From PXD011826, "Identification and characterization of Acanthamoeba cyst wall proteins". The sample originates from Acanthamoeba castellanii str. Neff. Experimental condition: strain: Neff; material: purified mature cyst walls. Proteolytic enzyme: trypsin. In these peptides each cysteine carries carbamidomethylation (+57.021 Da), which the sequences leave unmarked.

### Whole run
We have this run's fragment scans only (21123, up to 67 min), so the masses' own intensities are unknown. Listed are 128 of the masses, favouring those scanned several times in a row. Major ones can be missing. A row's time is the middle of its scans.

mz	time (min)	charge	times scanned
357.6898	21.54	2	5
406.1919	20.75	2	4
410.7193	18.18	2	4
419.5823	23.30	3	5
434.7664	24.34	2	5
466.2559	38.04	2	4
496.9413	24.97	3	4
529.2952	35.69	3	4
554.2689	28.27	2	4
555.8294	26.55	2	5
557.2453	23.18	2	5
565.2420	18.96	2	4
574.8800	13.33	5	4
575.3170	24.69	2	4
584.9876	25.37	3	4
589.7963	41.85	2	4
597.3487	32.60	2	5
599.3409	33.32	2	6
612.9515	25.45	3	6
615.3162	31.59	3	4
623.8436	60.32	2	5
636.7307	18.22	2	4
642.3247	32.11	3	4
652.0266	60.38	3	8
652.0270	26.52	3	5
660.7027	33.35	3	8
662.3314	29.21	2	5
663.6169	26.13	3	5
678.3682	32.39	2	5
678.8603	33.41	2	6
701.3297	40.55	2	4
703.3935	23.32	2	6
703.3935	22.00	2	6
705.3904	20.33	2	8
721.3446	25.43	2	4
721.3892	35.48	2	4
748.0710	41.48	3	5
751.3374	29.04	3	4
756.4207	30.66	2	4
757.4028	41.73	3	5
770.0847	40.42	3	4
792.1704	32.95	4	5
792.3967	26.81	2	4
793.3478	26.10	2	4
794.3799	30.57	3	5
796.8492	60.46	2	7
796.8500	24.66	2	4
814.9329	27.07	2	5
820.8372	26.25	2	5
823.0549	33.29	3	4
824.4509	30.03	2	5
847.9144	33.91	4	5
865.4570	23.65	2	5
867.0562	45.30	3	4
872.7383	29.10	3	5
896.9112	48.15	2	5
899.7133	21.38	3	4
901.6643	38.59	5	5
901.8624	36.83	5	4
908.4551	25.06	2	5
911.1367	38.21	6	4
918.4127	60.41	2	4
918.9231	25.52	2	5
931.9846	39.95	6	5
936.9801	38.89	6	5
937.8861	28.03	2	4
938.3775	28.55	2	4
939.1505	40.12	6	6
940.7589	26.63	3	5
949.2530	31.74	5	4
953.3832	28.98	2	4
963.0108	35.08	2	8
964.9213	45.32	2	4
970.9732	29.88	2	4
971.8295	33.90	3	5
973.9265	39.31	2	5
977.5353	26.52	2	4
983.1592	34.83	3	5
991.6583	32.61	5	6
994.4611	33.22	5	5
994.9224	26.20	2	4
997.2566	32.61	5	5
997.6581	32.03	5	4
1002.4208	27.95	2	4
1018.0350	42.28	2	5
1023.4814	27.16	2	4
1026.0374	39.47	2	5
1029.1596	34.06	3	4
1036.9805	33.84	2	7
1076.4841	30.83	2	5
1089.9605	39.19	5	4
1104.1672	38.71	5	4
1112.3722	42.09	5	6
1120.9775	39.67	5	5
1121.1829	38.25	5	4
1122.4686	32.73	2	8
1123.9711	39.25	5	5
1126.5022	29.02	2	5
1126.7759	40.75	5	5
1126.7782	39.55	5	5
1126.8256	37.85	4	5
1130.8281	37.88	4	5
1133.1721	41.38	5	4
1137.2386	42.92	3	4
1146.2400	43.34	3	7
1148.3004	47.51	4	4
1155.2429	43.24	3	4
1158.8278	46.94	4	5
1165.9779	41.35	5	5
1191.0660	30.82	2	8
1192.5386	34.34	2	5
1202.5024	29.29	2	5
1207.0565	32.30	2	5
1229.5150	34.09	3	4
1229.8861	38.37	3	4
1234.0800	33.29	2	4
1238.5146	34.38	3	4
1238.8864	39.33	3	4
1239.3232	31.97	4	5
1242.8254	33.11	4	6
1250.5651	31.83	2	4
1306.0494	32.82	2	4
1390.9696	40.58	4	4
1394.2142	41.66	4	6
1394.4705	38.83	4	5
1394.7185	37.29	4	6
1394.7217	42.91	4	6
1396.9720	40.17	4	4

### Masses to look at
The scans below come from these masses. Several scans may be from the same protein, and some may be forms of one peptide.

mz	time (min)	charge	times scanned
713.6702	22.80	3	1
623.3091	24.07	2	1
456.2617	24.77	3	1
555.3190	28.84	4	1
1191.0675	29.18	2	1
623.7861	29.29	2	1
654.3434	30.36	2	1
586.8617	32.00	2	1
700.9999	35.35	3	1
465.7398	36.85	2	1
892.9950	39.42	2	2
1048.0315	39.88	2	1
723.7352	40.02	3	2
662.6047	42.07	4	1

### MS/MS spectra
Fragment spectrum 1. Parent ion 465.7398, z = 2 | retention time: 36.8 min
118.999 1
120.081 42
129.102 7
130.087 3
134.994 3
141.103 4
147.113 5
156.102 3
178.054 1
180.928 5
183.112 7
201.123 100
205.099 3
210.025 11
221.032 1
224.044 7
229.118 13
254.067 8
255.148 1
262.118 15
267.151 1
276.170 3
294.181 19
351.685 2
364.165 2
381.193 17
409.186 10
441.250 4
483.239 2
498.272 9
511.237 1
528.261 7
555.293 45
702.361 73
Possible identities:
  DLFGGFFK, probability 0.99
Explained peaks: 201.123 -> a2, 702.361 -> y6, 555.293 -> y5, 120.081 -> imm. F, 294.181 -> y2, 262.118 -> internal FGG, 229.118 -> b2, 409.186 -> internal FGGF, 498.272 -> y4, 129.102 -> y1-H2O, 147.113 -> y1, 441.250 -> y3, 205.099 -> internal FG, 130.087 -> y1-NH3, 276.170 -> y2-H2O, 351.685 -> y6^2

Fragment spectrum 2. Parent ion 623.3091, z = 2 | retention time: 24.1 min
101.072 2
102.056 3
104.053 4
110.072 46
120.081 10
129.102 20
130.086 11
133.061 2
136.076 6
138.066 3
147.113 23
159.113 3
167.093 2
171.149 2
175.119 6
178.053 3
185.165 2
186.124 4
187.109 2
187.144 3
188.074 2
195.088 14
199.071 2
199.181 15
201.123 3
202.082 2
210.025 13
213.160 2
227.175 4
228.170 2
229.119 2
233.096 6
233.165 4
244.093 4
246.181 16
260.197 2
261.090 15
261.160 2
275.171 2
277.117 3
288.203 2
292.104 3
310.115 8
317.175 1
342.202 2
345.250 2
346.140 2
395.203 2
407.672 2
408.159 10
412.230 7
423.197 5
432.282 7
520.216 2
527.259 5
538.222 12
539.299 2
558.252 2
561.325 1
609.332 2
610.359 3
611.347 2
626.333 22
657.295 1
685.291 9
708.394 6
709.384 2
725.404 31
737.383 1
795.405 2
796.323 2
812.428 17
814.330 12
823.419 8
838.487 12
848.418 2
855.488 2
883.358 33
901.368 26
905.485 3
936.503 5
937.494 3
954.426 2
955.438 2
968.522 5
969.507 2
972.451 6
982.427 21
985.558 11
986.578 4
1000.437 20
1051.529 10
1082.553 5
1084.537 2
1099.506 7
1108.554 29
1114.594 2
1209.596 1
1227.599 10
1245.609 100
Possible identities:
  HGDIDFESVVK, probability 0.99
Explained peaks: 1245.609 -> parent, 110.072 -> imm. H, 883.358 -> b8-H2O, 1108.554 -> y10, 901.368 -> b8, 147.113 -> y1, 982.427 -> b9-H2O, 1000.437 -> b9, 129.102 -> y1-H2O, 246.181 -> y2, 195.088 -> b2, 814.330 -> b7, 538.222 -> b5, 130.086 -> y1-NH3, 1051.529 -> y9, 120.081 -> imm. F, 685.291 -> b6, 310.115 -> b3, 823.419 -> y7, 1099.506 -> b10, 432.282 -> y4, 708.394 -> y6, 936.503 -> y8, 423.197 -> b4, 102.056 -> imm. E, 201.123 -> internal DI-CO, 277.117 -> internal FE, 292.104 -> b3-H2O, 159.113 -> internal SV-CO, 167.093 -> a2, 407.672 -> b7^2, 229.119 -> internal DI, 187.109 -> internal SV, 345.250 -> y3, 395.203 -> a4, 228.170 -> y2-H2O, 796.323 -> b7-H2O, 520.216 -> b5-H2O, 561.325 -> y5, 657.295 -> a6

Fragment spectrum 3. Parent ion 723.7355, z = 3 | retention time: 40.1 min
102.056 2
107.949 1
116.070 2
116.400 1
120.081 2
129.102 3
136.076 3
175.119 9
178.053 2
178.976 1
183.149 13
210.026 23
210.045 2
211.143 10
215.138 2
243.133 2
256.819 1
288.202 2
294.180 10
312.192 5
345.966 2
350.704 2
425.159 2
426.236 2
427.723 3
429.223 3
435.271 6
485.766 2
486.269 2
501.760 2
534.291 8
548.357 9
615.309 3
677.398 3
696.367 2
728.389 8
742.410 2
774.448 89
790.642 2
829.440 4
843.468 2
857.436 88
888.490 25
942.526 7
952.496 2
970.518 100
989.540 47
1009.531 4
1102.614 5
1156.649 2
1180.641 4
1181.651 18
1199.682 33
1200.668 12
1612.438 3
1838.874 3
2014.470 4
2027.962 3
Possible identities:
  DLRETIELPLTNPELFLR, probability 0.99
Explained peaks: 970.518 -> b8, 774.448 -> y6, 857.436 -> b7, 989.540 -> y8, 1199.682 -> y10, 888.490 -> y7, 1181.651 -> y10-H2O, 183.149 -> internal LP-CO, 294.180 -> internal PLT-H2O, 211.143 -> internal LP, 548.357 -> y4, 175.119 -> y1, 728.389 -> b6, 534.291 -> b9^2, 942.526 -> a8, 435.271 -> y3, 312.192 -> internal PLT, 1102.614 -> y9, 829.440 -> a7, 1180.641 -> b10, 429.223 -> b7^2, 615.309 -> b5, 677.398 -> y5, 120.081 -> imm. F, 952.496 -> b8-H2O, 486.269 -> y8-H2O^2, 426.236 -> internal PLTN, 215.138 -> internal TI, 102.056 -> imm. E, 288.202 -> y2, 485.766 -> b8^2, 243.133 -> internal IE

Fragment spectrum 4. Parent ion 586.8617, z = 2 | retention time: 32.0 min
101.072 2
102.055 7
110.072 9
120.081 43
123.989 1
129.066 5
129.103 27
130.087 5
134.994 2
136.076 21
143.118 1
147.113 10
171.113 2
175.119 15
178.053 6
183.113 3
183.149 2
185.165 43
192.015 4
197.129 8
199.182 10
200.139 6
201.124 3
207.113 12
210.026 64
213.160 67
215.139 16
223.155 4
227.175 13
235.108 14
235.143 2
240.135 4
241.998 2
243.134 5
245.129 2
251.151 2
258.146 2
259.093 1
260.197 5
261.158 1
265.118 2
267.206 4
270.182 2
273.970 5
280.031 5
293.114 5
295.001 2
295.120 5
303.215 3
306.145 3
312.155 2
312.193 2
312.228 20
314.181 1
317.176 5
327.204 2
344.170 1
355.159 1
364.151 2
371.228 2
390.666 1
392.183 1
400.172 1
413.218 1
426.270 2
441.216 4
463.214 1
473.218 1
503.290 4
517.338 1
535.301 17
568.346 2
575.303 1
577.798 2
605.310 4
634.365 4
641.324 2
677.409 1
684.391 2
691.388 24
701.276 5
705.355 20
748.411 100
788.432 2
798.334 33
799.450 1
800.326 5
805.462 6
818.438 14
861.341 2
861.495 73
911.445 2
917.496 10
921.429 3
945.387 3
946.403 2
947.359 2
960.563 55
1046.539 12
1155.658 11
Possible identities:
  VLVLGGVGFVGR, probability 0.99
Explained peaks: 748.411 -> y8, 861.495 -> y9, 213.160 -> b2, 960.563 -> y10, 120.081 -> imm. F, 185.165 -> a2, 691.388 -> y7, 312.228 -> b3, 535.301 -> y5, 175.119 -> y1, 634.365 -> y6, 327.204 -> internal VLGG, 270.182 -> internal VLG, 171.113 -> internal LG, 143.118 -> internal LG-CO, 314.181 -> y3-NH3

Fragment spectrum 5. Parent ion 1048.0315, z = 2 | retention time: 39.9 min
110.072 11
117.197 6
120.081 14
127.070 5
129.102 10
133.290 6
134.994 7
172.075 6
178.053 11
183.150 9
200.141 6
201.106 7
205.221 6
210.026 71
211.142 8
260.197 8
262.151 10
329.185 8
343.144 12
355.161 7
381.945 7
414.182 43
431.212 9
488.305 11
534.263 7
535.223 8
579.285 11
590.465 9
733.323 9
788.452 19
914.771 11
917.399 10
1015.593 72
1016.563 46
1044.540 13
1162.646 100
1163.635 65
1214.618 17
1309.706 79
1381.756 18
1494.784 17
Possible identities:
  GDLSPMNAFFGGITAQEVLK, probability 0.90
Explained peaks: 1162.646 -> y11, 1309.706 -> y12, 1015.593 -> y10, 414.182 -> internal PMNA, 788.452 -> y7, 1494.784 -> y14, 120.081 -> imm. F, 343.144 -> internal PMN, 488.305 -> y4, 129.102 -> y1-H2O, 260.197 -> y2, 329.185 -> internal GGIT, 355.161 -> b4-H2O

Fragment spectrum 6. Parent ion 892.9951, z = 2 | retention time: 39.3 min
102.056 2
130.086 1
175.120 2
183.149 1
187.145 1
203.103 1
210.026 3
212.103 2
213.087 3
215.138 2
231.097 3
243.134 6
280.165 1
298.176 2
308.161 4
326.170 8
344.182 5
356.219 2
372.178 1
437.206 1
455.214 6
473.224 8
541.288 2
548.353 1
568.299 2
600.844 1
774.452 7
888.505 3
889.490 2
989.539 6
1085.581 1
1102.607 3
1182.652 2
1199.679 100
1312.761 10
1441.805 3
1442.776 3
Relative to scan 3, the neutral mass is about 384.21 Da lighter. Recurring here: scan 3's y1, y4, y6, y8 and y10. Shifted by that mass: that scan's b5 to 231.097 (b2 here), b6 to 344.182 (b3 here), b7 to 473.224 (b4 here).
Possible identities:
  ETIELPLTNPELFLR, probability 0.99
Explained peaks: 1199.679 -> y10, 1312.761 -> y11, 473.224 -> b4, 326.170 -> b3-H2O, 774.452 -> y6, 989.539 -> y8, 243.134 -> internal IE, 455.214 -> b4-H2O, 344.182 -> b3, 1441.805 -> y12, 213.087 -> b2-H2O, 231.097 -> b2, 1182.652 -> y10-NH3, 568.299 -> b5-H2O, 215.138 -> internal TI, 212.103 -> internal NP, 356.219 -> internal IEL, 175.120 -> y1, 102.056 -> a1, 203.103 -> a2, 187.145 -> internal TI-CO, 548.353 -> y4

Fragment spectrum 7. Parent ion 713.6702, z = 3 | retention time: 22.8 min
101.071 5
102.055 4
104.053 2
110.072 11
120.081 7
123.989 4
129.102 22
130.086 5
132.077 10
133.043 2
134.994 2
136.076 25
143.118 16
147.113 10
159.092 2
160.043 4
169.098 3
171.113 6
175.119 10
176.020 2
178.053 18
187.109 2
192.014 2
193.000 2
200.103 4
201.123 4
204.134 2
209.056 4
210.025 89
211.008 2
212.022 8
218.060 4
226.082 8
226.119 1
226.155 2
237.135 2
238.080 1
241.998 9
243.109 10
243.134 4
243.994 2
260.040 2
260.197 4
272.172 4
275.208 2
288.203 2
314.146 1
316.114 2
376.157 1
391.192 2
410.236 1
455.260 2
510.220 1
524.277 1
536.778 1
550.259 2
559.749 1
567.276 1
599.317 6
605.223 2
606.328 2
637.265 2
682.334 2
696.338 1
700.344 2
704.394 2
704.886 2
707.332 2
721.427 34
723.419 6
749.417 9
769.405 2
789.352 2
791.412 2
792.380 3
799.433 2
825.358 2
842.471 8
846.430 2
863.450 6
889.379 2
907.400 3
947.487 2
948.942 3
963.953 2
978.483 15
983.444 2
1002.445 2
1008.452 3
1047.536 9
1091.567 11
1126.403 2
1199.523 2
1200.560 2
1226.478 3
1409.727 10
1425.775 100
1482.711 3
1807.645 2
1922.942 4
Possible identities:
  NQAEDVNNYLDNPDYVKK, probability 0.99
Explained peaks: 136.076 -> imm. Y, 129.102 -> y1-H2O, 978.483 -> y8, 1091.567 -> y9, 243.109 -> b2, 147.113 -> y1, 749.417 -> y6, 226.082 -> b2-NH3, 863.450 -> y7, 101.071 -> imm. Q, 130.086 -> y1-NH3, 102.055 -> imm. E, 948.942 -> y16^2, 1482.711 -> y12, 275.208 -> y2, 846.430 -> y7-NH3, 791.412 -> y13^2, 314.146 -> b3

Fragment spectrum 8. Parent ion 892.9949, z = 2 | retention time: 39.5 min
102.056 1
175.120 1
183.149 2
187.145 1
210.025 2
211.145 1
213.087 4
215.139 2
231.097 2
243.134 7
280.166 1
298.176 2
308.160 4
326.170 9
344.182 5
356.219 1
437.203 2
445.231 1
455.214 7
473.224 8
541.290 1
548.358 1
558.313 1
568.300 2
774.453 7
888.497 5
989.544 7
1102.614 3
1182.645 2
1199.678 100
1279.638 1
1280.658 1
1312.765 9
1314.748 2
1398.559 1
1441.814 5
The same precursor as scan 6 and at about the same time. The peaks in common include that scan's b4, y1, y4, y6, y8, y10, y11 and y12.
Possible identities:
  ETIELPLTNPELFLR, probability 0.99
Explained peaks: 1199.678 -> y10, 1312.765 -> y11, 326.170 -> b3-H2O, 473.224 -> b4, 243.134 -> internal IE, 774.453 -> y6, 455.214 -> b4-H2O, 989.544 -> y8, 888.497 -> y7, 1441.814 -> y12, 344.182 -> b3, 213.087 -> b2-H2O, 1102.614 -> y9, 215.139 -> internal TI, 231.097 -> b2, 568.300 -> b5-H2O, 1182.645 -> y10-NH3, 183.149 -> internal LP-CO, 211.145 -> internal LP, 175.120 -> y1, 548.358 -> y4, 102.056 -> a1, 187.145 -> internal TI-CO, 445.231 -> a4, 356.219 -> internal IEL

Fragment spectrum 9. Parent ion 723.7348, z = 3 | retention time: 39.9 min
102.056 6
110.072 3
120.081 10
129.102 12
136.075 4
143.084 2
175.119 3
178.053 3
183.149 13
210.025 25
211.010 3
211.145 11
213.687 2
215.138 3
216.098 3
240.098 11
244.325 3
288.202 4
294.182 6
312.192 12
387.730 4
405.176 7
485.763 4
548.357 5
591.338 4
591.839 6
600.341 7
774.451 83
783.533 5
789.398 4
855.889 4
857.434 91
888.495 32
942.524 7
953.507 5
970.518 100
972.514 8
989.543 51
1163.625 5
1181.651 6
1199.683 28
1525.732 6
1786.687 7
Same precursor as scan 3 and at about the same time. The peaks in common include that scan's b8^2, y1, y2, y4, y6, y7, y8 and y10.
Possible identities:
  DLRETIELPLTNPELFLR, probability 0.90
Explained peaks: 970.518 -> b8, 857.434 -> b7, 774.451 -> y6, 989.543 -> y8, 888.495 -> y7, 1199.683 -> y10, 183.149 -> internal LP-CO, 312.192 -> internal PLT, 211.145 -> internal LP, 120.081 -> imm. F, 972.514 -> y8-NH3, 600.341 -> y10^2, 942.524 -> a8, 294.182 -> internal PLT-H2O, 102.056 -> imm. E, 548.357 -> y4, 1163.625 -> b10-NH3, 387.730 -> y6^2, 591.338 -> y10-H2O^2, 485.763 -> b8^2, 288.202 -> y2, 216.098 -> internal TN, 175.119 -> y1, 215.138 -> internal TI

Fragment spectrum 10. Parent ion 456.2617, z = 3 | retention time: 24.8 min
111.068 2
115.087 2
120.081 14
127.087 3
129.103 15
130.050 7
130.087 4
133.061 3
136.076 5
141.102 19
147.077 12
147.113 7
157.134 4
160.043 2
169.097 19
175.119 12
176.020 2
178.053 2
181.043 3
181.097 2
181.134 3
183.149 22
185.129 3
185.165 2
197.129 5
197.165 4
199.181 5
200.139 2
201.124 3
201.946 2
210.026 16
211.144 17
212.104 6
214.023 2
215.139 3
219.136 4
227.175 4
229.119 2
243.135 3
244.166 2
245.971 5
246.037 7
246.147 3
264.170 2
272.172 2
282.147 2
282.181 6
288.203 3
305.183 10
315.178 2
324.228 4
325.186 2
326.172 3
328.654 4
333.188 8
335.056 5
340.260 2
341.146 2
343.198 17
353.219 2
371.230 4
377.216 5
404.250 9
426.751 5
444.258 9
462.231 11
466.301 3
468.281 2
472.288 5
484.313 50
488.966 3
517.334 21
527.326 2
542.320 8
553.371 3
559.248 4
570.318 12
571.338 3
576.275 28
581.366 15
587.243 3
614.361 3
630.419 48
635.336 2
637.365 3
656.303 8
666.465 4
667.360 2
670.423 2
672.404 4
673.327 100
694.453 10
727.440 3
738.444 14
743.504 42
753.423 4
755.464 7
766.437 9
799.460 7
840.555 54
Possible identities:
  KIEIPLPNESAR, probability 0.99
Explained peaks: 673.327 -> y6, 484.313 -> b4, 576.275 -> y5, 581.366 -> b5, 175.119 -> y1, 462.231 -> y4, 694.453 -> b6, 656.303 -> y6-NH3, 333.188 -> y3, 282.181 -> b5-H2O^2, 559.248 -> y5-NH3, 328.654 -> y6-NH3^2, 324.228 -> internal IPL, 371.230 -> b3, 553.371 -> a5, 466.301 -> b4-H2O, 353.219 -> b3-H2O, 341.146 -> internal PNE, 315.178 -> y3-H2O, 325.186 -> internal LPN

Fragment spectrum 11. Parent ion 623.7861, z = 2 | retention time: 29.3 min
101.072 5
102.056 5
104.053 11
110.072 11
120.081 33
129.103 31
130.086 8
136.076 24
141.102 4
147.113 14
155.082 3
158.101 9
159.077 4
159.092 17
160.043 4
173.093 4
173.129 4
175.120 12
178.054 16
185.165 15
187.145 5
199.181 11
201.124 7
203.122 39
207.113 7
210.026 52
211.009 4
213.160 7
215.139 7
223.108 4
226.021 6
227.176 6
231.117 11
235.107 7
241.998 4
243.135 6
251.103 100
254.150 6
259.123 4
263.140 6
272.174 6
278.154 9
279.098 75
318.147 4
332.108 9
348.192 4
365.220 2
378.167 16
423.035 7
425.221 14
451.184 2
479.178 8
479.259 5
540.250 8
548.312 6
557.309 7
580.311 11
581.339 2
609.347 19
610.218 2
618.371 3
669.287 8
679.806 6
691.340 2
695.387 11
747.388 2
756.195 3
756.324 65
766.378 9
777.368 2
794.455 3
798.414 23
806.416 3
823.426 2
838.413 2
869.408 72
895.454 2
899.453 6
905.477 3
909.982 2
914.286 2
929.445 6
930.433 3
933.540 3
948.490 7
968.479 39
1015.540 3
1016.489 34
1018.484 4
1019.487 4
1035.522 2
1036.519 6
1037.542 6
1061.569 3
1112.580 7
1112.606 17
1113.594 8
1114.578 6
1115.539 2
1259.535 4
Possible identities:
  DYVISEDFMK, probability 0.99
Explained peaks: 251.103 -> a2, 279.098 -> b2, 869.408 -> y7, 756.324 -> y6, 968.479 -> y8, 120.081 -> imm. F, 129.103 -> y1-H2O, 136.076 -> imm. Y, 378.167 -> b3, 185.165 -> internal VI-CO, 147.113 -> y1, 425.221 -> y3, 104.053 -> imm. M, 278.154 -> y2, 332.108 -> internal SED, 130.086 -> y1-NH3, 540.250 -> y4, 479.178 -> internal SEDF, 669.287 -> y5, 213.160 -> internal VI, 201.124 -> internal IS, 263.140 -> internal YV, 102.056 -> imm. E, 173.129 -> internal IS-CO

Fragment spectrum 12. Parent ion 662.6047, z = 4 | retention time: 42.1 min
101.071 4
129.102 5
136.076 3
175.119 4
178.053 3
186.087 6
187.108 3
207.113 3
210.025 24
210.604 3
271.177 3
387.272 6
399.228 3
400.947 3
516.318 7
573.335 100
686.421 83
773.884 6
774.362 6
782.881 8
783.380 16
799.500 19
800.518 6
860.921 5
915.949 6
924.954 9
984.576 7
Possible identities:
  AYDKSEDDLKALQSVGQIIGEVLR, probability 0.90
Explained peaks: 573.335 -> y5, 686.421 -> y6, 799.500 -> y7, 924.954 -> b17^2, 782.881 -> b14^2, 984.576 -> y9, 516.318 -> y4, 774.362 -> b14-NH3^2, 915.949 -> b17-H2O^2, 773.884 -> b14-H2O^2, 387.272 -> y3, 186.087 -> internal GQ, 860.921 -> b16^2, 175.119 -> y1, 101.071 -> imm. Q, 207.113 -> a2, 271.177 -> y2-NH3, 136.076 -> imm. Y, 187.108 -> internal SV, 399.228 -> internal IGEV

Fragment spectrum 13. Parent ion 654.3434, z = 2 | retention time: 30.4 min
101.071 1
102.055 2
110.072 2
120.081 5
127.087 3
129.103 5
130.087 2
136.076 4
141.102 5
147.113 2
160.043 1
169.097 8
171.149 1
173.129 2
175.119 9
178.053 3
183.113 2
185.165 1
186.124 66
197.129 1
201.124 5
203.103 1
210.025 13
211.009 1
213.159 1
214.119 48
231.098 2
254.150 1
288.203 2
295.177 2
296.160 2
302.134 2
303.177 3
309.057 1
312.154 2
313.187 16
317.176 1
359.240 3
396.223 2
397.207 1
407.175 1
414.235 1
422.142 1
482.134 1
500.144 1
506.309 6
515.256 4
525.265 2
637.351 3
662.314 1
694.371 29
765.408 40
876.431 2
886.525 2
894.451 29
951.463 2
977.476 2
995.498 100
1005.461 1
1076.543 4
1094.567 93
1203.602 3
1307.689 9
Possible identities:
  NVVTEAGMFAIR, probability 0.99
Explained peaks: 995.498 -> y9, 1094.567 -> y10, 186.124 -> a2, 214.119 -> b2, 765.408 -> y7, 894.451 -> y8, 694.371 -> y6, 313.187 -> b3, 175.119 -> y1, 506.309 -> y4, 120.081 -> imm. F, 201.124 -> internal VT, 637.351 -> y5, 359.240 -> y3, 288.203 -> y2, 396.223 -> b4-H2O, 173.129 -> internal VT-CO, 302.134 -> internal TEA, 231.098 -> internal TE, 183.113 -> internal VT-H2O, 295.177 -> b3-H2O, 102.055 -> imm. E, 296.160 -> b3-NH3, 525.265 -> b5-H2O, 414.235 -> b4, 407.175 -> internal AGMF, 397.207 -> b4-NH3, 203.103 -> internal TE-CO

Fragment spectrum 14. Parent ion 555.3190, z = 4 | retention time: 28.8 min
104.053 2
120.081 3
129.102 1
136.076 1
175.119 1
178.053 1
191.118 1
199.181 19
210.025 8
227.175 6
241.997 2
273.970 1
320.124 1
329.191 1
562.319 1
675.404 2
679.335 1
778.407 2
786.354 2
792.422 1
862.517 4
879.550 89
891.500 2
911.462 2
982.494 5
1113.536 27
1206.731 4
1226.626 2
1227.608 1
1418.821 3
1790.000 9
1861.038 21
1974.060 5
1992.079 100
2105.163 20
Possible identities:
  IIMATNRPDVLDPALLRPGR, probability 0.90
Explained peaks: 1992.079 -> y18, 879.550 -> y8, 1861.038 -> y17, 2105.163 -> y19, 199.181 -> a2, 1790.000 -> y16, 227.175 -> b2, 1974.060 -> y18-H2O, 1206.731 -> y11, 862.517 -> y8-NH3, 1418.821 -> y13, 104.053 -> imm. M, 175.119 -> y1, 329.191 -> y3

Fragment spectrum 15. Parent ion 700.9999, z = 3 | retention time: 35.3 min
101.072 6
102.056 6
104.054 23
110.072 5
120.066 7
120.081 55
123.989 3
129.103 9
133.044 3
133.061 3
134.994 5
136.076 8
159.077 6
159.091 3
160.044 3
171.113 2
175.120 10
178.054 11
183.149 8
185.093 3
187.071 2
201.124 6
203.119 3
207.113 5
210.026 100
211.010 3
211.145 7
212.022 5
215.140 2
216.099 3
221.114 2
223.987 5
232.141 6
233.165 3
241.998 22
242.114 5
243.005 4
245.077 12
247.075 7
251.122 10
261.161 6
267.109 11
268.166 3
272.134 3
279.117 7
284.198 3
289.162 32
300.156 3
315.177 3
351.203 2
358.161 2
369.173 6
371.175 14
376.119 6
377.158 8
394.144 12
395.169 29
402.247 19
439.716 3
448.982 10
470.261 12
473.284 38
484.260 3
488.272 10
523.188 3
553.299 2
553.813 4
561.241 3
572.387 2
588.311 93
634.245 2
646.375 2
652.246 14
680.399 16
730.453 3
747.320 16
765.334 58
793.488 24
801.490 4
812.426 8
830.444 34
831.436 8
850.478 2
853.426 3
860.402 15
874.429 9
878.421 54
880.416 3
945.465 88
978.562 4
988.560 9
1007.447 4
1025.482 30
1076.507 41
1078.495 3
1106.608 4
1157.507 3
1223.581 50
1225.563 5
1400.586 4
Possible identities:
  EHQPCIIFMDEIDAIGGR, probability 0.99
Explained peaks: 588.311 -> y6, 945.465 -> y9, 765.334 -> b6, 120.081 -> imm. F, 878.421 -> b7, 1223.581 -> y11, 1076.507 -> y10, 473.284 -> y5, 830.444 -> y8, 289.162 -> y3, 1025.482 -> b8, 395.169 -> b3, 104.054 -> imm. M, 402.247 -> y4, 747.320 -> b6-H2O, 860.402 -> b7-H2O, 652.246 -> b5, 371.175 -> internal PCI, 394.144 -> internal FMD, 245.077 -> internal DE, 267.109 -> b2, 251.122 -> internal FM-CO, 175.120 -> y1, 812.426 -> y8-H2O, 377.158 -> b3-H2O, 247.075 -> internal MD, 279.117 -> internal FM, 102.056 -> a1, 159.077 -> internal DA-CO, 261.161 -> internal IF, 376.119 -> internal MDE, 101.072 -> imm. Q, 232.141 -> y2, 110.072 -> imm. H, 1400.586 -> b11, 484.260 -> internal PCII, 133.044 -> imm. C(cam), 233.165 -> internal IF-CO, 272.134 -> y3-NH3, 300.156 -> internal IDA, 439.716 -> b7^2, 523.188 -> internal FMDE, 634.245 -> b5-H2O, 171.113 -> internal IG, 351.203 -> y7^2, 358.161 -> internal DEI, 187.071 -> internal DA

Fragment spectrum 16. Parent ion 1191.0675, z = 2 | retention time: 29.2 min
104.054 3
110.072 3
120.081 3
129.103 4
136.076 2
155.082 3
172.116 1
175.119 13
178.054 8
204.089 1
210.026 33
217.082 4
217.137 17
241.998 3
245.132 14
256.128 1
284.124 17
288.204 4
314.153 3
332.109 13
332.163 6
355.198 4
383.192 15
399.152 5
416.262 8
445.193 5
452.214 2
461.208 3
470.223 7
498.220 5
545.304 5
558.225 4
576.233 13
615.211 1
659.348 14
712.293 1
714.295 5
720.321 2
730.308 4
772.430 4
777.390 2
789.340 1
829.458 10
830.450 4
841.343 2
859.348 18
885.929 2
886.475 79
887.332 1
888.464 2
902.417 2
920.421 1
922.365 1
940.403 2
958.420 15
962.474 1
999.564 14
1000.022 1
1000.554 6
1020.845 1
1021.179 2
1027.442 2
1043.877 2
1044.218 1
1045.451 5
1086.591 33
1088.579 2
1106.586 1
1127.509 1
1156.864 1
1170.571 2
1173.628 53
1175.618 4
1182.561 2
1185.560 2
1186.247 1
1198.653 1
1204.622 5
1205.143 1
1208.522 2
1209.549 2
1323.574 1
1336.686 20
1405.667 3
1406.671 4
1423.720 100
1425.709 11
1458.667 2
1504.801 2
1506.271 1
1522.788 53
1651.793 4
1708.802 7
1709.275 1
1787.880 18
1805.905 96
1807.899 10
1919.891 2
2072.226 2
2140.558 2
Possible identities:
  MLSEDPGEVSYSSIGGLNEQIR, probability 0.99
Explained peaks: 1423.720 -> y13, 1805.905 -> y17, 886.475 -> y8, 1522.788 -> y14, 1173.628 -> y11, 1086.591 -> y10, 1336.686 -> y12, 859.348 -> b8, 1787.880 -> y17-H2O, 217.137 -> a2, 284.124 -> internal PGE, 958.420 -> b9, 383.192 -> internal PGEV, 659.348 -> y5, 999.564 -> y9, 245.132 -> b2, 175.119 -> y1, 332.109 -> internal SED, 576.233 -> b5, 829.458 -> y7, 416.262 -> y3, 470.223 -> internal PGEVS, 332.163 -> b3, 1045.451 -> b10, 545.304 -> y4, 445.193 -> internal LSED, 399.152 -> internal EDPG, 730.308 -> b7, 217.082 -> internal SE, 772.430 -> y6, 288.204 -> y2, 558.225 -> b5-H2O, 461.208 -> b4, 104.054 -> imm. M, 314.153 -> b3-H2O, 155.082 -> internal PG, 136.076 -> imm. Y, 940.403 -> b9-H2O, 1208.522 -> b11, 1182.561 -> parent-NH3^2, 841.343 -> b8-H2O, 1027.442 -> b10-H2O, 712.293 -> b7-H2O

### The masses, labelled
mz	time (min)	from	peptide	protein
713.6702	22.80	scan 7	NQAEDVNNYLDNPDYVKK	E1 ubiquitin-activating enzyme (L8GDY0)
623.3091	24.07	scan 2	HGDIDFESVVK	26S proteasome AAAATPase subunit RPT4a, putative (L8GZM9)
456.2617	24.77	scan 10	KIEIPLPNESAR	26S proteasome AAAATPase subunit RPT4a, putative (L8GZM9)
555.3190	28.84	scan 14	IIMATNRPDVLDPALLRPGR	26S proteasome AAAATPase subunit RPT4a, putative (L8GZM9)
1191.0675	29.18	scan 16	MLSEDPGEVSYSSIGGLNEQIR	26S proteasome AAAATPase subunit RPT4a, putative (L8GZM9)
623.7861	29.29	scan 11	DYVISEDFMK	26S proteasome AAAATPase subunit RPT4a, putative (L8GZM9)
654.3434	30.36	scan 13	NVVTEAGMFAIR	26S proteasome AAAATPase subunit RPT4a, putative (L8GZM9)
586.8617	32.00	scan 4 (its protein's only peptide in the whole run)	VLVLGGVGFVGR	NAD-dependent epimerase/dehydratase family protein (L8GKE8) (rests on one peptide)
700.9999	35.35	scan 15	EHQPCIIFMDEIDAIGGR	26S proteasome AAAATPase subunit RPT4a, putative (L8GZM9)
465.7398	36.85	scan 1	DLFGGFFK	E1 ubiquitin-activating enzyme (L8GDY0)
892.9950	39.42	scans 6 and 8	ETIELPLTNPELFLR	26S proteasome AAAATPase subunit RPT4a, putative (L8GZM9)
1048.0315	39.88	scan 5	GDLSPMNAFFGGITAQEVLK	E1 ubiquitin-activating enzyme (L8GDY0)
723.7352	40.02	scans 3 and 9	DLRETIELPLTNPELFLR	26S proteasome AAAATPase subunit RPT4a, putative (L8GZM9)
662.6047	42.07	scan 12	AYDKSEDDLKALQSVGQIIGEVLR	26S proteasome AAAATPase subunit RPT4a, putative (L8GZM9)

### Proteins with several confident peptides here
- Scans 1, 5 and 7: 3 peptides of E1 ubiquitin-activating enzyme (ACA1_145820, L8GDY0). These scans cover residues 379-398 and 631-656 of its 1051 residues.
- Scans 2, 3, 6, 8, 9, 10, 11, 12, 13, 14, 15 and 16: 10 peptides of 26S proteasome AAAATPase subunit RPT4a, putative (ACA1_315060, L8GZM9). These scans cover residues 41-64, 124-163, 226-243, 277-296, 300-311, 325-335, 347-358 and 362-371 of its 391 residues.